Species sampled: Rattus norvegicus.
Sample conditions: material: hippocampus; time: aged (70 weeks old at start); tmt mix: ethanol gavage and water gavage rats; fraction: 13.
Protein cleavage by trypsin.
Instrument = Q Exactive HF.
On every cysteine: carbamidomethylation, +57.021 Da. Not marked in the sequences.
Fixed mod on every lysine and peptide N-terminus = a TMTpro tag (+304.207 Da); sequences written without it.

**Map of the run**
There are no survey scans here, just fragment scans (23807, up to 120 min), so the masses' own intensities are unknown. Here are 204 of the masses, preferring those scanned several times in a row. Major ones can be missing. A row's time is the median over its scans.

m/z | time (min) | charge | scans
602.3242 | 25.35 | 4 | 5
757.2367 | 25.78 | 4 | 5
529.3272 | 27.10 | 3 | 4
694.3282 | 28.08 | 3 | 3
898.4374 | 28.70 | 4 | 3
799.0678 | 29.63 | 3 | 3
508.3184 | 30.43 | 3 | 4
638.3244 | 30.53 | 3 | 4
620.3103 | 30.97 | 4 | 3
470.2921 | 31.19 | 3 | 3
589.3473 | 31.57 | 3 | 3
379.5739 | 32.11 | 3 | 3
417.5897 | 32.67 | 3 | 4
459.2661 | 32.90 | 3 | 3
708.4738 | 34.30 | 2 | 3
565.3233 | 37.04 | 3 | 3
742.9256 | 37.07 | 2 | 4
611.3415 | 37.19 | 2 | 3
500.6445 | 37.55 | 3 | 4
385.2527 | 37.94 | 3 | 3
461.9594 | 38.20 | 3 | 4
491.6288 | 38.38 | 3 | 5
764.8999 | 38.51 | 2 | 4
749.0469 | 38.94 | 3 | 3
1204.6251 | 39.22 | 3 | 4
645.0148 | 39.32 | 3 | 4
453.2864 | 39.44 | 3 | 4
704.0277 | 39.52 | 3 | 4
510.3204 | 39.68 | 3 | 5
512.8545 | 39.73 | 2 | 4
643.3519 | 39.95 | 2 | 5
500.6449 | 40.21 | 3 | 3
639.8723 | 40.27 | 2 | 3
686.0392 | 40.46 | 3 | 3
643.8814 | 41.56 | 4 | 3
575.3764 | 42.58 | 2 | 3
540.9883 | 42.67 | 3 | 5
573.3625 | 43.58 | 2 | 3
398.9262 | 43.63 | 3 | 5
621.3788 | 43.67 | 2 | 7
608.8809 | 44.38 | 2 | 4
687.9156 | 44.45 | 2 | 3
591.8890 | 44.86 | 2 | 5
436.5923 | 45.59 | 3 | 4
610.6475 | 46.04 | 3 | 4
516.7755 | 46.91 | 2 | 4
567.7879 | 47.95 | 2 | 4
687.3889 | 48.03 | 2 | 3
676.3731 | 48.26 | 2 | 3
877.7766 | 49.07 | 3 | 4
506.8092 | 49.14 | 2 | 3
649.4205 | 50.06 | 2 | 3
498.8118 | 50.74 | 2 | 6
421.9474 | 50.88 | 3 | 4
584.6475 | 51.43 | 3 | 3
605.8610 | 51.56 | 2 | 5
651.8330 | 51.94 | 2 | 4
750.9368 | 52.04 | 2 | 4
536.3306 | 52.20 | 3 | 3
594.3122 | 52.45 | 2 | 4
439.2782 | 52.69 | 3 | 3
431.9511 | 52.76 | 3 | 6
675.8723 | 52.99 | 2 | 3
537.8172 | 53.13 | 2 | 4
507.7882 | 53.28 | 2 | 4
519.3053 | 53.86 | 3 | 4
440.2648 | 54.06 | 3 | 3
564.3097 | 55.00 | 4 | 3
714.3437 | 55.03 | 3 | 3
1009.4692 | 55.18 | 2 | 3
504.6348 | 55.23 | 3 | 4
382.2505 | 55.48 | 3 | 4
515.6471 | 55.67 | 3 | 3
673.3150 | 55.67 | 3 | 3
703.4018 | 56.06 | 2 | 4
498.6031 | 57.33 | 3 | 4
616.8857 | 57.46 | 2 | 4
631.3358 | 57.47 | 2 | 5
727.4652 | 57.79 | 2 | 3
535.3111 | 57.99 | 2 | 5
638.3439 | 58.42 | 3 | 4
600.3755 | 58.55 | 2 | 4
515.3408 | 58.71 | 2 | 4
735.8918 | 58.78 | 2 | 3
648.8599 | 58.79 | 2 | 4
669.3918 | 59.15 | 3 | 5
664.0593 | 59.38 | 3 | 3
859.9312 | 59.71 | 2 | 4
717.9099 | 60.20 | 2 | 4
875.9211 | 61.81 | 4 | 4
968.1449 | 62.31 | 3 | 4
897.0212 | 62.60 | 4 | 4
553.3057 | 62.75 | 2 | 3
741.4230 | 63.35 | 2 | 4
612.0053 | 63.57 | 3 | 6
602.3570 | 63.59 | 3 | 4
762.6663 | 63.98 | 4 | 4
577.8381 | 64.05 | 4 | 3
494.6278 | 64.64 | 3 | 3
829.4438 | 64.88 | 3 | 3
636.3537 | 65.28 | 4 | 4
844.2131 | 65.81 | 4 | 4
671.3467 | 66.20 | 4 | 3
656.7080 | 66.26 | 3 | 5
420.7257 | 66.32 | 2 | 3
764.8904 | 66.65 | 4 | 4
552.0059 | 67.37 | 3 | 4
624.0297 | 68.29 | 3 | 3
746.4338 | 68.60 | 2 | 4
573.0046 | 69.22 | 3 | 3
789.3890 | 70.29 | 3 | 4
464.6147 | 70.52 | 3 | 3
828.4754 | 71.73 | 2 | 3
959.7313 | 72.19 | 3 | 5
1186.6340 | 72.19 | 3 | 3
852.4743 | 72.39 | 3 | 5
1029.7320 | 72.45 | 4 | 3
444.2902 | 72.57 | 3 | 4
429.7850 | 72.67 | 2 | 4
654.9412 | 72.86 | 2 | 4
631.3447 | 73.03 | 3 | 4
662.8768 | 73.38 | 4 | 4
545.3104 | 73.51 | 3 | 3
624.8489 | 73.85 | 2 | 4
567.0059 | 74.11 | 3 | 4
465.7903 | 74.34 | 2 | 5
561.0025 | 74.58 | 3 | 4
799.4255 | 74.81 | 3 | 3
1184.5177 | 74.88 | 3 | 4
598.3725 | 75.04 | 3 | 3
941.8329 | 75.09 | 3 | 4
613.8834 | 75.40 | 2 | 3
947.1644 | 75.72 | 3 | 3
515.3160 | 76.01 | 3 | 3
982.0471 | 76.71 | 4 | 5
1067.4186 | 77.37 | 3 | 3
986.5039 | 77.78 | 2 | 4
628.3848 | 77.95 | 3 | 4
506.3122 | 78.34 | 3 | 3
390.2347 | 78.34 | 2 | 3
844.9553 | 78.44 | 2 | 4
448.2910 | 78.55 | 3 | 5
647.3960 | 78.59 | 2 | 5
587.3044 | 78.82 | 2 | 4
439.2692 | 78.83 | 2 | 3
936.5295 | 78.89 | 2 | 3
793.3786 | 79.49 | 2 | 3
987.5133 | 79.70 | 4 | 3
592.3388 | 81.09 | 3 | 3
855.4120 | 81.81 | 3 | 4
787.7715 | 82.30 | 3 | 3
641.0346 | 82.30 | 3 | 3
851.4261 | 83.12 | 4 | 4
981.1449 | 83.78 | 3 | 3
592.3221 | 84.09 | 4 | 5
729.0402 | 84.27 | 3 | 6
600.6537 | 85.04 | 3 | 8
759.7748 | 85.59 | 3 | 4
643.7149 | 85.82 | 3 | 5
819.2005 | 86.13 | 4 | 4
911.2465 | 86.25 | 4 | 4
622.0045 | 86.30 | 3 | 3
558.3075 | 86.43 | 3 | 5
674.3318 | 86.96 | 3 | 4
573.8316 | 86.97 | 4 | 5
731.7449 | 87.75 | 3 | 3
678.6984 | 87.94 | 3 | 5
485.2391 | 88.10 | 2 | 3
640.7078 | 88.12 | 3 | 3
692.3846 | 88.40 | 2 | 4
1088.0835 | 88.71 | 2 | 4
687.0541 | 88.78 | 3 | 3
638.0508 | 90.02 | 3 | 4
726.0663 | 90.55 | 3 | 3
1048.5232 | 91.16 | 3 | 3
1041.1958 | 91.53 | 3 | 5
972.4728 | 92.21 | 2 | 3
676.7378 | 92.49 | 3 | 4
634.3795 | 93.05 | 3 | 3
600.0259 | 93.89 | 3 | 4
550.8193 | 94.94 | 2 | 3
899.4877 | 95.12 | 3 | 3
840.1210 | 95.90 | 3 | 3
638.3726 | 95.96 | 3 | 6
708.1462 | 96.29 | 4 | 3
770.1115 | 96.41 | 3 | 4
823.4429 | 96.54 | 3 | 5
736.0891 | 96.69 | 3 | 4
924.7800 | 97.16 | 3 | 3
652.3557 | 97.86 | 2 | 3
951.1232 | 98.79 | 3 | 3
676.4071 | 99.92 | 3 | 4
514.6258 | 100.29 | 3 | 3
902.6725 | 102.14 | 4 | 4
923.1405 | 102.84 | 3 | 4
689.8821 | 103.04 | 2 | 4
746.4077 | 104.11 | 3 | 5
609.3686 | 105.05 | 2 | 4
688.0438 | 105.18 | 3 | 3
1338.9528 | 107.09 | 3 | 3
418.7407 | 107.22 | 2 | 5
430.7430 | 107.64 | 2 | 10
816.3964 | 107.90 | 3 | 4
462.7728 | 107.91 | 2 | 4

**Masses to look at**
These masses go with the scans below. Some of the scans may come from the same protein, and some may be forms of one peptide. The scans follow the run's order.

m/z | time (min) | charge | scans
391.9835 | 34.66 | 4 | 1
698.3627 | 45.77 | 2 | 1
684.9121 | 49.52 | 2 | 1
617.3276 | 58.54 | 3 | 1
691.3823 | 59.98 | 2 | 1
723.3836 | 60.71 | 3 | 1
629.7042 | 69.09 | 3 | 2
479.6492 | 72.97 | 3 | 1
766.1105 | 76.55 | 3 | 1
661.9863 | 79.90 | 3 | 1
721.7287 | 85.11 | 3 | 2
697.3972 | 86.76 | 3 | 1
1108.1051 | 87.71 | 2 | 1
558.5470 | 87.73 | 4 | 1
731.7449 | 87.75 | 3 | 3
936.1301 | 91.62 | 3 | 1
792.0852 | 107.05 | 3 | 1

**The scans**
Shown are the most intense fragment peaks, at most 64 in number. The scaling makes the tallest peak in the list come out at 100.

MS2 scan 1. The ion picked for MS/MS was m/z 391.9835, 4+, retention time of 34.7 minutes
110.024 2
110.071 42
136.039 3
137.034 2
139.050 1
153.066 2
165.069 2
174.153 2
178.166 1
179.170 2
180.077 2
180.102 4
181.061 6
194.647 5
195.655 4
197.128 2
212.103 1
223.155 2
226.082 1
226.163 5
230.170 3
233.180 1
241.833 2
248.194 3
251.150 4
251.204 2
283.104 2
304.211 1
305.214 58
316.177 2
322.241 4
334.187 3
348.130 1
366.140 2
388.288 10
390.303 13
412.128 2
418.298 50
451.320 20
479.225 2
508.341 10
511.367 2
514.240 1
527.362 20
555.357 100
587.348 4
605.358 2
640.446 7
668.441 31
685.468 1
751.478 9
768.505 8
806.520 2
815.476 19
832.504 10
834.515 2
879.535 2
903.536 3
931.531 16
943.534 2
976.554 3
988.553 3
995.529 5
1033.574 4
Putative IDs:
- IHLM(+15.99)QNGK | confident
From: Synaptotagmin-1 (Syt1, P21707) (or a close relative)
Interpreted peaks:
110.071: immonium H
223.155: internal HL-CO
226.163: y1^2
251.150: internal HL
305.214: cleaved tag
390.303: a1
418.298: b1
451.320: y1
508.341: y2
527.362: a2
555.357: b2
605.358: y3-NH3
640.446: a3
668.441: b3
751.478: b4-CH4SO
815.476: b4
879.535: b5-CH4SO
943.534: b5

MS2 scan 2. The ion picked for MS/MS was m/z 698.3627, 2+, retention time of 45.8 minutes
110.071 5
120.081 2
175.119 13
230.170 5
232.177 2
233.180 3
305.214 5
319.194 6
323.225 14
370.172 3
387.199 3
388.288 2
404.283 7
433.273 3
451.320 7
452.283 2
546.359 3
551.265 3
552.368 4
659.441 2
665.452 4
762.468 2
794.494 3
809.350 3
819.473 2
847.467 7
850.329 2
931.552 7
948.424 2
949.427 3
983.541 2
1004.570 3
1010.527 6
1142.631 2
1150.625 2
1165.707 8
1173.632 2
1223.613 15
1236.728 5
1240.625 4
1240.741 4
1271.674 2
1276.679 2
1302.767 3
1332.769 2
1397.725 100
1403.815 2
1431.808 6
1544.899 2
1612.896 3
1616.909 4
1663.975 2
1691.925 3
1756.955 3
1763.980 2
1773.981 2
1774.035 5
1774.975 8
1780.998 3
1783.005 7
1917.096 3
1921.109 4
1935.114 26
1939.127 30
Putative IDs: unassigned

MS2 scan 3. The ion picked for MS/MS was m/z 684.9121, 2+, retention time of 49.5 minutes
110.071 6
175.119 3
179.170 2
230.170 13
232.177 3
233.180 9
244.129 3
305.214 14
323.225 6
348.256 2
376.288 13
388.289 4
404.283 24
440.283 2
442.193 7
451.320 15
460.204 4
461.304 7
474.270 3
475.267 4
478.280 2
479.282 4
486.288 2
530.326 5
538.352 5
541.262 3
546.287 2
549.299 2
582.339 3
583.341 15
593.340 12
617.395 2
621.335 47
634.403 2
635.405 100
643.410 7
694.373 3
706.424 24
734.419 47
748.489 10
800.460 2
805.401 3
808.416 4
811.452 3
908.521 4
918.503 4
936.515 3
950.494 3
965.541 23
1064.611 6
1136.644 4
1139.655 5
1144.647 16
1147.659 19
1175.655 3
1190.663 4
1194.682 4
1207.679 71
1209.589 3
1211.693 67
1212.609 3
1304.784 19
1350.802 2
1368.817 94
Putative IDs:
- VGCIPSK | confident
From: Dihydrolipoyl dehydrogenase, mitochondrial (Dld, Q6P6R2)
Interpreted peaks:
305.214: cleaved tag
376.288: a1
404.283: b1
451.320: y1
461.304: b2
474.270: y6-H2O^2
538.352: y2
593.340: a3
617.395: y3-H2O
621.335: b3
635.405: y3
706.424: a4
734.419: b4
748.489: y4
908.521: y5
918.503: b6
965.541: y6
1368.817: parent

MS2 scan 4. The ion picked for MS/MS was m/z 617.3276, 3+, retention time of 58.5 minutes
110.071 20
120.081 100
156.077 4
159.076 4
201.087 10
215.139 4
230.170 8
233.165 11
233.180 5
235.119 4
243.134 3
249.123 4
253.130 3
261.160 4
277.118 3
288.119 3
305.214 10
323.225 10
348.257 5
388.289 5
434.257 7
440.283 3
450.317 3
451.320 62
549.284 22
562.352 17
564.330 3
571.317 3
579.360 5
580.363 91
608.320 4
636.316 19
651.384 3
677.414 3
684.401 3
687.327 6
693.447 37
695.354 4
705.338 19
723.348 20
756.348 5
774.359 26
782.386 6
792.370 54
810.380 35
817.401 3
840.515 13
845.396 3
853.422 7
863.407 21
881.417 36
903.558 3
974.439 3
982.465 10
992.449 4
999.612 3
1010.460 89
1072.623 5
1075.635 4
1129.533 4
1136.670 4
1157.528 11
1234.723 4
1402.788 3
Putative IDs:
- EDSSSAEFLEK | confident
From: Sorting nexin-1 (Snx1, Q99N27)
Interpreted peaks:
120.081: immonium F
159.076: internal SA
201.087: internal AE
215.139: internal LE-CO
233.165: internal FL-CO
243.134: internal LE
249.123: internal EF-CO
261.160: internal FL
277.118: internal EF
288.119: internal SAE
305.214: cleaved tag
434.257: b1
451.320: y1
549.284: b2
562.352: y2-H2O
580.363: y2
608.320: a3
636.316: b3
693.447: y3
695.354: a4
705.338: b4-H2O
723.348: b4
782.386: a5
792.370: b5-H2O
810.380: b5
840.515: y4
853.422: a6
863.407: b6-H2O
881.417: b6
982.465: a7
992.449: b7-H2O
1010.460: b7
1129.533: a8
1157.528: b8

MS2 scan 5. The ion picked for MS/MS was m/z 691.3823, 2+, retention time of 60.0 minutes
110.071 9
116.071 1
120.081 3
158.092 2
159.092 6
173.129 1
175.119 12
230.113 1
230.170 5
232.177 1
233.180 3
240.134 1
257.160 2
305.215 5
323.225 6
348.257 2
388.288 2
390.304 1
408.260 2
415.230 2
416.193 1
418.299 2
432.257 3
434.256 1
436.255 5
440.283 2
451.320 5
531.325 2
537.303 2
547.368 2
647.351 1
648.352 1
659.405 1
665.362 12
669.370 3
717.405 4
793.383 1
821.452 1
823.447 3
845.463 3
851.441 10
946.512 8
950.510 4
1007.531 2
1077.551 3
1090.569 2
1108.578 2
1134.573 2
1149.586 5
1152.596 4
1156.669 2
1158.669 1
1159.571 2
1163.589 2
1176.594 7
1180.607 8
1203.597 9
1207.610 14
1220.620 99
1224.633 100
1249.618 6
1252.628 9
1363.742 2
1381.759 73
Putative IDs:
- MTQWVGTVR | confident
From: KIAA1671 homolog (Kiaa1671, A0A8I6AS67)
Interpreted peaks:
158.092: y1-NH3
159.092: immonium W
175.119: y1
257.160: y2-NH3
305.215: cleaved tag
408.260: a1
415.230: y4-NH3
432.257: y4
436.255: b1
531.325: y5
537.303: b2
647.351: b3-H2O
665.362: b3
717.405: y6
823.447: a4
845.463: y7
851.441: b4
946.512: y8
950.510: b5
1007.531: b6
1090.569: b7-H2O
1108.578: b7
1381.759: parent

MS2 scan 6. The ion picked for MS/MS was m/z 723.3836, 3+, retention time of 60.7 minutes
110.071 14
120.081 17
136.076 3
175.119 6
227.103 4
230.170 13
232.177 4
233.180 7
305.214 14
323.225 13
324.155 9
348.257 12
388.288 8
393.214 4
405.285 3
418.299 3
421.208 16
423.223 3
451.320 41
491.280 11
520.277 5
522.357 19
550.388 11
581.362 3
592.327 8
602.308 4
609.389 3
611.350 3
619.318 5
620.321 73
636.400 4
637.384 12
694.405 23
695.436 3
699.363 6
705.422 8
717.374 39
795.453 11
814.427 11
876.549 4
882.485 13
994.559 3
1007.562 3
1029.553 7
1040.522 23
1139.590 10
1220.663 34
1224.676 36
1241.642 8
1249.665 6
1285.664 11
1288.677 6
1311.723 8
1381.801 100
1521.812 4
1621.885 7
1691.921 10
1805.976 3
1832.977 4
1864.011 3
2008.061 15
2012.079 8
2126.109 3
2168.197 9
Putative IDs:
- GEEPPPEVFSTGDAK | confident
From: AT-rich interaction domain 1B (Arid1b, A0ABK0M6J6)
Interpreted peaks:
120.081: immonium F
227.103: internal EP
305.214: cleaved tag
324.155: internal EPP
421.208: internal EPPP
423.223: internal PPEV
451.320: y1
491.280: b2
520.277: internal PPPEV
522.357: y2
592.327: a3
602.308: b3-H2O
620.321: b3
637.384: y3
694.405: y4
699.363: b4-H2O
717.374: b4
795.453: y5
814.427: b5
882.485: y6
1029.553: y7
1040.522: b7
1139.590: b8

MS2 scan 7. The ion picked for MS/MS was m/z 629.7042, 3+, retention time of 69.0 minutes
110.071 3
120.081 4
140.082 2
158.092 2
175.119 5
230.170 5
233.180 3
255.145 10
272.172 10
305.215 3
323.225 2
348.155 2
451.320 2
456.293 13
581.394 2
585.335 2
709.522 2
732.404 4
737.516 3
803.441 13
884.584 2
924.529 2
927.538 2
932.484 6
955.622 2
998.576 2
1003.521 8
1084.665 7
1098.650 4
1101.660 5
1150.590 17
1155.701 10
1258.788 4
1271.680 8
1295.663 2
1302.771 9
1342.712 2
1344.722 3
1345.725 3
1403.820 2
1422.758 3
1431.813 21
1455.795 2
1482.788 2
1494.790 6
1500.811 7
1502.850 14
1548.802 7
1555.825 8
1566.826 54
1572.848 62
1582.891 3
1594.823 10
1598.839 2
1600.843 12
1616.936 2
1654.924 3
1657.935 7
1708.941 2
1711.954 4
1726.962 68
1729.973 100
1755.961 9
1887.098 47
Putative IDs:
- KFAEAFEAIPR | confident
From: T-complex protein 1 subunit theta (Cct8, D4ACB8)
Interpreted peaks:
120.081: immonium F
158.092: y1-NH3
175.119: y1
255.145: y2-NH3
272.172: y2
305.215: cleaved tag
348.155: internal FAE
456.293: y4
585.335: y5
709.522: a1
732.404: y6
737.516: b1
803.441: y7
884.584: b2
932.484: y8
955.622: b3
1003.521: y9
1084.665: b4
1150.590: y10
1155.701: b5
1302.771: b6
1403.820: a7
1431.813: b7
1502.850: b8
1887.098: parent

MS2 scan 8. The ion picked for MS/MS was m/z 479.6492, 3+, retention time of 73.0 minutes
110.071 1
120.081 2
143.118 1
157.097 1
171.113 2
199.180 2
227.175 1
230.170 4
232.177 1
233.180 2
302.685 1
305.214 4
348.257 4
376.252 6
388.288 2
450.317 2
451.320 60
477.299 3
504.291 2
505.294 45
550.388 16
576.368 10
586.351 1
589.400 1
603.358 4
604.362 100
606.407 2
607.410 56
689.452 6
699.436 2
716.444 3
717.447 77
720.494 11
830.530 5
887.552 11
Putative IDs:
- AEVLLGVK | confident
From: Thrombospondin type-1 domain-containing protein 7A (Thsd7a, F1MA97)
Interpreted peaks:
143.118: internal LG-CO
157.097: internal GV
171.113: internal LG
199.180: internal LL-CO
227.175: internal LL
305.214: cleaved tag
348.257: a1
376.252: b1
451.320: y1
477.299: a2
505.294: b2
550.388: y2
576.368: a3
586.351: b3-H2O
589.400: y3-H2O
604.362: b3
607.410: y3
689.452: a4
699.436: b4-H2O
717.447: b4
720.494: y4
830.530: b5
887.552: b6

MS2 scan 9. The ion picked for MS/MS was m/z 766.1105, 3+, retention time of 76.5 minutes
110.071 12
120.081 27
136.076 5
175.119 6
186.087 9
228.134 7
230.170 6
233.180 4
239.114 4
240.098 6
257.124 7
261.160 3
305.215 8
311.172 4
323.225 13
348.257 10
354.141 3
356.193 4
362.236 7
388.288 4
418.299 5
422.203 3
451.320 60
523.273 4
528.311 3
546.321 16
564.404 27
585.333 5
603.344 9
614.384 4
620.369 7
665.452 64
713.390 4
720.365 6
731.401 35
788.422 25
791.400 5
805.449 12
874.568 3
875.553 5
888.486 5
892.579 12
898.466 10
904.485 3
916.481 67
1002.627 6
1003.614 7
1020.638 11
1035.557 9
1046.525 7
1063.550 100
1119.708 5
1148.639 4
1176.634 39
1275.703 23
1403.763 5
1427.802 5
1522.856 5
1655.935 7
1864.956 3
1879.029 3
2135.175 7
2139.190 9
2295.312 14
Putative IDs:
- GPSGQGQFLVQQVTLK via the M+1 peak | fairly confident
From: Mannosyl-oligosaccharide glucosidase (Mogs, O88941)
Interpreted peaks:
120.081: immonium F
186.087: internal GQ
228.134: internal VQ
257.124: internal QQ
261.160: internal FL
305.215: cleaved tag
356.193: internal VQQ
362.236: b1
451.320: y1
528.311: b3-H2O
546.321: b3
564.404: y2
585.333: b4-H2O
603.344: b4
665.452: y3
713.390: b5-H2O
731.401: b5
788.422: b6
874.568: y5-H2O
875.553: y5-NH3
888.486: a7
892.579: y5
898.466: b7-H2O
916.481: b7
1002.627: y6-H2O
1003.614: y6-NH3
1020.638: y6
1035.557: a8
1046.525: b8-NH3
1063.550: b8
1119.708: y7
1148.639: a9
1176.634: b9
1275.703: b10
1403.763: b11

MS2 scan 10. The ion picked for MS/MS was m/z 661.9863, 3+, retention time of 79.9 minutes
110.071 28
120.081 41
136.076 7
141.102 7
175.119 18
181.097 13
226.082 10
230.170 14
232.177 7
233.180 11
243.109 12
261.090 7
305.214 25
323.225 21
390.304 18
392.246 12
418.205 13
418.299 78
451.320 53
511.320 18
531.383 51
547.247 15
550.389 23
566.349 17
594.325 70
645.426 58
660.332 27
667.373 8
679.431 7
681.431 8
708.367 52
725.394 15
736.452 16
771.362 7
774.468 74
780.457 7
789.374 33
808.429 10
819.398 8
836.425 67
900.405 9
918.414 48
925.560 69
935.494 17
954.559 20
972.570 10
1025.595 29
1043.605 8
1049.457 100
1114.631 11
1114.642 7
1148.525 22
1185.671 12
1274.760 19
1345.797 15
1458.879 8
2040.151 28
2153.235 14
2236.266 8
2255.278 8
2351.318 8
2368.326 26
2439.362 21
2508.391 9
Putative IDs:
- SAMNQVMEELENER | confident
From: F-BAR and double SH3 domains protein 2 (Fchsd2, A0A0G2K219)
Interpreted peaks:
175.119: y1
305.214: cleaved tag
392.246: b1
418.205: y3
547.247: y4
594.325: b3
660.332: y5
708.367: b4
771.362: y6-H2O
789.374: y6
808.429: a5
819.398: b5-NH3
836.425: b5
900.405: y7-H2O
918.414: y7
935.494: b6
1049.457: y8
1148.525: y9

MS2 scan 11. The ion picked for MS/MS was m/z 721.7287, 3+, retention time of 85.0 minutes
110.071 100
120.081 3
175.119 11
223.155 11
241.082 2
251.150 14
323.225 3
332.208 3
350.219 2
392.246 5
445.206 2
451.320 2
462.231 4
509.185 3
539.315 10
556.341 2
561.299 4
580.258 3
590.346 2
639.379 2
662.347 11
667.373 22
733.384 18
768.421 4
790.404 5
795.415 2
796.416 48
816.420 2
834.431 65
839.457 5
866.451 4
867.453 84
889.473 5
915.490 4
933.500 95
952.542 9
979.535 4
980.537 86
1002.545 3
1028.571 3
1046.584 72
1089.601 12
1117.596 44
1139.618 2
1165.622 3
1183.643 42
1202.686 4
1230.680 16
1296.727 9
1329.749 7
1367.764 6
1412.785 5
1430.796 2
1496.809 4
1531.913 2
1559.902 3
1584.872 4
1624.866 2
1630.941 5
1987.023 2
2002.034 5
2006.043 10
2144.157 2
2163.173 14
Putative IDs:
- SFQEALHLVTATVGTER | confident
From: KIAA1671 homolog (Kiaa1671, A0A8I6AS67)
Interpreted peaks:
110.071: immonium H
120.081: immonium F
175.119: y1
223.155: internal LH-CO
251.150: internal LH
350.219: internal HLV
392.246: b1
445.206: y4-NH3
462.231: y4
539.315: b2
561.299: y5
639.379: a3
662.347: y6
667.373: b3
733.384: y7
768.421: a4
796.416: b4
816.420: y8-H2O
834.431: y8
839.457: a5
867.453: b5
915.490: y9-H2O
933.500: y9
952.542: a6
980.537: b6
1028.571: y10-H2O
1046.584: y10
1089.601: a7
1117.596: b7
1165.622: y11-H2O
1183.643: y11
1202.686: a8
1230.680: b8
1296.727: y12
1329.749: b9
1367.764: y13
1412.785: b10-H2O
1430.796: b10
1496.809: y14
1584.872: b12-H2O
1624.866: y15
2163.173: parent

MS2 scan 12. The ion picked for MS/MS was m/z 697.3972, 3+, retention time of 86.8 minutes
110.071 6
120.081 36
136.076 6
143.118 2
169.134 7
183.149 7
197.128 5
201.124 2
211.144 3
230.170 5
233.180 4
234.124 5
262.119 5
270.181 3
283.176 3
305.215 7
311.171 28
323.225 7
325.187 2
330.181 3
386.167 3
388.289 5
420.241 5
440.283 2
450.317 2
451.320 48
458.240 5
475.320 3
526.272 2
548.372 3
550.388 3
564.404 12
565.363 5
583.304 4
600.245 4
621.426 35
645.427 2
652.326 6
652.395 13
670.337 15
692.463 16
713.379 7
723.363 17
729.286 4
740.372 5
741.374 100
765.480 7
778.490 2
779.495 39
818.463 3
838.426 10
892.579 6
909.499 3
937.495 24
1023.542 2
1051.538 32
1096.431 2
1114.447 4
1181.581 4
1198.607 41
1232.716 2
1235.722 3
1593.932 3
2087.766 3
Putative IDs:
- DYSAPVNFISAGLK | confident
From: Tuftelin-interacting protein 11 (Tfip11, Q5U2Y6)
Interpreted peaks:
120.081: immonium F
136.076: immonium Y
169.134: internal PV-CO
197.128: internal PV
201.124: internal IS
234.124: internal NF-CO
262.119: internal NF
305.215: cleaved tag
311.171: internal PVN
420.241: b1
451.320: y1
458.240: internal PVNF
564.404: y2
583.304: b2
621.426: y3
652.326: b3-H2O
670.337: b3
692.463: y4
713.379: a4
723.363: b4-H2O
741.374: b4
779.495: y5
838.426: b5
892.579: y6
909.499: a6
937.495: b6
1023.542: a7
1051.538: b7
1181.581: b8-NH3
1198.607: b8
1235.722: y9-NH3

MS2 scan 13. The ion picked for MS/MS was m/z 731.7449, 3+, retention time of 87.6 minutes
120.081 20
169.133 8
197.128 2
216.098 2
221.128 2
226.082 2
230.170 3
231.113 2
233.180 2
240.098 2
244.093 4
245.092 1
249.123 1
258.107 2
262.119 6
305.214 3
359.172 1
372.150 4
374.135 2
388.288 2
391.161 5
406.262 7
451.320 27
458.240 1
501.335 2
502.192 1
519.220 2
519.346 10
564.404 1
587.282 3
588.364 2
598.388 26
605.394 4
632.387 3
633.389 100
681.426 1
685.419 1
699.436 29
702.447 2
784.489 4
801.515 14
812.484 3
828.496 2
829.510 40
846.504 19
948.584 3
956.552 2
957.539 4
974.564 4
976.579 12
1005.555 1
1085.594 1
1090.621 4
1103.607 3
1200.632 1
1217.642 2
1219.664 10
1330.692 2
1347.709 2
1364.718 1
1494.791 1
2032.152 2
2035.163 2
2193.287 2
Putative IDs:
- TLNPVFNEQFTFK | confident
From: Synaptotagmin-1 (Syt1, P21707)
Interpreted peaks:
120.081: immonium F
169.133: internal PV-CO
197.128: internal PV
216.098: internal NE-CO
221.128: internal FT-CO
226.082: internal NE-H2O
231.113: internal FT-H2O
240.098: internal EQ-H2O
244.093: internal NE
249.123: internal FT
258.107: internal EQ
262.119: internal FN
305.214: cleaved tag
372.150: internal NEQ
391.161: internal FNE
406.262: b1
451.320: y1
458.240: internal NPVF
501.335: b2-H2O
519.220: internal FNEQ
519.346: b2
587.282: internal PVFNE
598.388: y2
605.394: a3
633.389: b3
681.426: y3-H2O
699.436: y3
801.515: a5
812.484: b5-NH3
828.496: y4-H2O
829.510: b5
846.504: y4
948.584: a6
956.552: y5-H2O
957.539: y5-NH3
974.564: y5
976.579: b6
1085.594: y6-H2O
1090.621: b7
1103.607: y6
1200.632: y7-NH3
1217.642: y7
1219.664: b8
1330.692: b9-NH3
1364.718: y8
1494.791: b10

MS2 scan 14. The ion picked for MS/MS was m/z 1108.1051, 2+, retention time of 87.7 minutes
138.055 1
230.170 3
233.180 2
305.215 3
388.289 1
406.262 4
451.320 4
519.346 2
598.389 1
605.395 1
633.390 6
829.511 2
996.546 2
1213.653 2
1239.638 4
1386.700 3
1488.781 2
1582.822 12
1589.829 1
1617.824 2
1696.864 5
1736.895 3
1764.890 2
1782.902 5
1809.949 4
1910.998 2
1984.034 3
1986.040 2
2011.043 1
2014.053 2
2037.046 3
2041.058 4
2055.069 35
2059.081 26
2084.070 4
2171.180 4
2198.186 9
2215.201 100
Relative to scan 13, this peptide measures about 21.98 Da heavier. Recurring here: that scan's b1, b2, b3, b5, y1 and y2. Shifted by that mass: scan 13's y7 to 1239.638, y8 to 1386.700.
Putative IDs:
- TLNPVFNEQFTFK + a sodium ion in place of a proton (+21.982 Da) (site open) | fairly confident
From: Synaptotagmin-1 (Syt1, P21707)
Interpreted peaks:
305.215: cleaved tag
406.262: b1
451.320: y1
519.346: b2
598.389: y2
605.395: a3
633.390: b3
829.511: b5
1239.638: y7
1386.700: y8
1582.822: y10
1589.829: a11
1617.824: b11
1696.864: y11
1736.895: a12
1764.890: b12
1809.949: y12
2215.201: parent

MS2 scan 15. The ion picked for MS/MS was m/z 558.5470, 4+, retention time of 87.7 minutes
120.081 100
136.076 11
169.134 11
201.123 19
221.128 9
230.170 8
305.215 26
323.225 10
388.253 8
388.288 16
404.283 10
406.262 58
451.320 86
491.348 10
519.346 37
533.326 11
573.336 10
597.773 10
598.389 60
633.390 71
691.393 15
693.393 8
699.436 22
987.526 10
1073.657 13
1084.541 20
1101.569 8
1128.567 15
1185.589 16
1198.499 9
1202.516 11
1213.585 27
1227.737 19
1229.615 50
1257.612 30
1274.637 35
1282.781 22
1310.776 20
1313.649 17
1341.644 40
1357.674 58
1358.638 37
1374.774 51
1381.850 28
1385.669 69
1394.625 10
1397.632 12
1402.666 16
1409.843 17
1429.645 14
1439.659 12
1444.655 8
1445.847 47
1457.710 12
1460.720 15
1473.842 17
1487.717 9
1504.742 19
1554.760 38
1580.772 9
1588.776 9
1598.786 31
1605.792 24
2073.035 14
Compared with scan 13, the neutral mass is about 37.95 Da heavier. The peaks in common include that scan's b1, b2, b3, y1, y2 and y3. Shifted by that mass: that scan's b8 to 1257.612, y8 to 1402.666.
Putative IDs:
- TLNPVFNEQFTFK plus a calcium ion in place of two protons (+37.947 Da), site not determined | fairly confident
From: Synaptotagmin-1 (Syt1, P21707)
Interpreted peaks:
120.081: immonium F
305.215: cleaved tag
406.262: b1
451.320: y1
491.348: a2
519.346: b2
598.389: y2
633.390: b3
699.436: y3
1229.615: a8
1257.612: b8
1357.674: a9
1385.669: b9
1402.666: y8
1580.772: y10-H2O
1598.786: y10

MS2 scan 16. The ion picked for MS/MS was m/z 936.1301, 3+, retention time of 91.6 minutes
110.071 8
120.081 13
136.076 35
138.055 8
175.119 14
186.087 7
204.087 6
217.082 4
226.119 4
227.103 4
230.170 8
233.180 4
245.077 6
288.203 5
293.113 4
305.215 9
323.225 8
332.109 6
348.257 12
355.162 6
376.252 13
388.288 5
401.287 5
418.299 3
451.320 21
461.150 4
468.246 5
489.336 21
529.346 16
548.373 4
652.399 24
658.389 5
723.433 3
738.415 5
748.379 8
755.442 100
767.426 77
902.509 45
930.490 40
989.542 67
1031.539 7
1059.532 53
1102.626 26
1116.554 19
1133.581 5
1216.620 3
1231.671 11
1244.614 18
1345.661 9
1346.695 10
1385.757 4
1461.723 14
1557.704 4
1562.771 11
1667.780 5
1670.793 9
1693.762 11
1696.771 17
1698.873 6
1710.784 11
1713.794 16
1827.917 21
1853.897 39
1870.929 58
Putative IDs:
- ALYDYEGQTDDELSFPEGAIIR | confident
From: F-BAR and double SH3 domains protein 2 (Fchsd2, A0A0G2K219)
Interpreted peaks:
120.081: immonium F
136.076: immonium Y
175.119: y1
186.087: internal GQ
217.082: internal TD
227.103: internal PE
245.077: internal DE
288.203: y2
293.113: internal YE
305.215: cleaved tag
332.109: internal TDD
348.257: a1
355.162: internal PEGA
376.252: b1
401.287: y3
461.150: internal TDDE
468.246: internal PEGAI
489.336: b2
529.346: y5
652.399: b3
658.389: y6
738.415: y7-NH3
755.442: y7
767.426: b4
902.509: y8
930.490: b5
989.542: y9
1031.539: a6
1059.532: b6
1102.626: y10
1116.554: b7
1216.620: a8
1231.671: y11
1244.614: b8
1345.661: b9
1346.695: y12
1461.723: y13
1557.704: b11-H2O
1562.771: y14

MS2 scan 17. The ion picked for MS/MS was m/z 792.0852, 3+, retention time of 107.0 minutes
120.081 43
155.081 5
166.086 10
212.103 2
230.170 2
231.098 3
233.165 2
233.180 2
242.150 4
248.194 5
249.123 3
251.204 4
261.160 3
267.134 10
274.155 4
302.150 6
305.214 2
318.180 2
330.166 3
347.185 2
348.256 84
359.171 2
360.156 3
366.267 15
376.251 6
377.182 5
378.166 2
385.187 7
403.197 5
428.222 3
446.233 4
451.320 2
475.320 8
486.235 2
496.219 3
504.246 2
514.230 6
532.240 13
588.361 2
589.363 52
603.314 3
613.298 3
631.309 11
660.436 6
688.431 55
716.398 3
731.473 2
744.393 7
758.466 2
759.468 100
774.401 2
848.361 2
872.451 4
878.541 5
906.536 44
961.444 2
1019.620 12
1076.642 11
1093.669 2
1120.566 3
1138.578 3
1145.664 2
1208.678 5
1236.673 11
Putative IDs:
- AVNVAFLGCPGFTEVLQTF | confident
From: D-2-hydroxyglutarate dehydrogenase, mitochondrial (D2hgdh, P84850)
Interpreted peaks:
120.081: immonium F
155.081: internal PG
166.086: y1
231.098: internal TE
233.165: internal FL-CO
242.150: internal LQ
249.123: y2-H2O
261.160: internal FL
267.134: y2
302.150: internal PGF
305.214: cleaved tag
318.180: internal VAF
330.166: internal TEV
348.256: a1
376.251: b1
377.182: y3-H2O
378.166: y3-NH3
403.197: internal PGFT
475.320: b2
532.240: internal PGFTE
589.363: b3
631.309: internal PGFTEV
660.436: a4
688.431: b4
731.473: a5
759.468: b5
878.541: a6
906.536: b6
1019.620: b7
1076.642: b8
1120.566: y10-H2O
1138.578: y10
1208.678: a9
1236.673: b9

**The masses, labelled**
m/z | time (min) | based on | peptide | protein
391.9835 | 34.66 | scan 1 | IHLM(+15.99)QNGK | Syt1 (or a close relative)
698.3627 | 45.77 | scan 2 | not assigned | -
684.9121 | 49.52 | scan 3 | VGCIPSK | Dld
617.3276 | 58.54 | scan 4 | EDSSSAEFLEK | Snx1
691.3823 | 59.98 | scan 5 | MTQWVGTVR | KIAA1671 homolog (A0A8I6AS67)
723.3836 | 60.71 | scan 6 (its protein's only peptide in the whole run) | GEEPPPEVFSTGDAK | Arid1b (rests on one peptide)
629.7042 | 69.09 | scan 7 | KFAEAFEAIPR | Cct8
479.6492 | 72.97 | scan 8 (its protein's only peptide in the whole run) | AEVLLGVK | Thsd7a (rests on one peptide)
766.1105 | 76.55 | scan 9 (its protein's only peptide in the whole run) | GPSGQGQFLVQQVTLK via the M+1 peak | Mogs (rests on one peptide)
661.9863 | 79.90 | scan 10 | SAMNQVMEELENER | Fchsd2
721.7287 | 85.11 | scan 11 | SFQEALHLVTATVGTER | KIAA1671 homolog (A0A8I6AS67)
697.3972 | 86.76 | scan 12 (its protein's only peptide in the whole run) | DYSAPVNFISAGLK | Tfip11 (rests on one peptide)
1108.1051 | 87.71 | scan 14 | TLNPVFNEQFTFK plus a sodium ion in place of a proton (+21.982 Da), site not determined | Syt1
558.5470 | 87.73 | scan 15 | TLNPVFNEQFTFK plus a calcium ion in place of two protons (+37.947 Da), site not determined | Syt1
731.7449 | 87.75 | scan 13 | TLNPVFNEQFTFK | Syt1
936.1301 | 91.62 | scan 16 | ALYDYEGQTDDELSFPEGAIIR | Fchsd2
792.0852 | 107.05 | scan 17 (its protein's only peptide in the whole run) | AVNVAFLGCPGFTEVLQTF | D2hgdh (rests on one peptide)

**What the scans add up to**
- Scans 1, 13, 14 and 15: 2 peptides of Synaptotagmin-1 (Syt1, P21707). These scans cover residues 201-213 and 314-321 of its 421 residues. 1 of the peptides could also come from a close relative.
- Scans 5 and 11: 2 peptides of KIAA1671 homolog (Kiaa1671, A0A8I6AS67). These scans cover residues 15-23 and 25-41 of its 386 residues.
- Scans 10 and 16: 2 peptides of F-BAR and double SH3 domains protein 2 (Fchsd2, A0A0G2K219). These scans cover residues 432-445 and 598-619 of its 764 residues.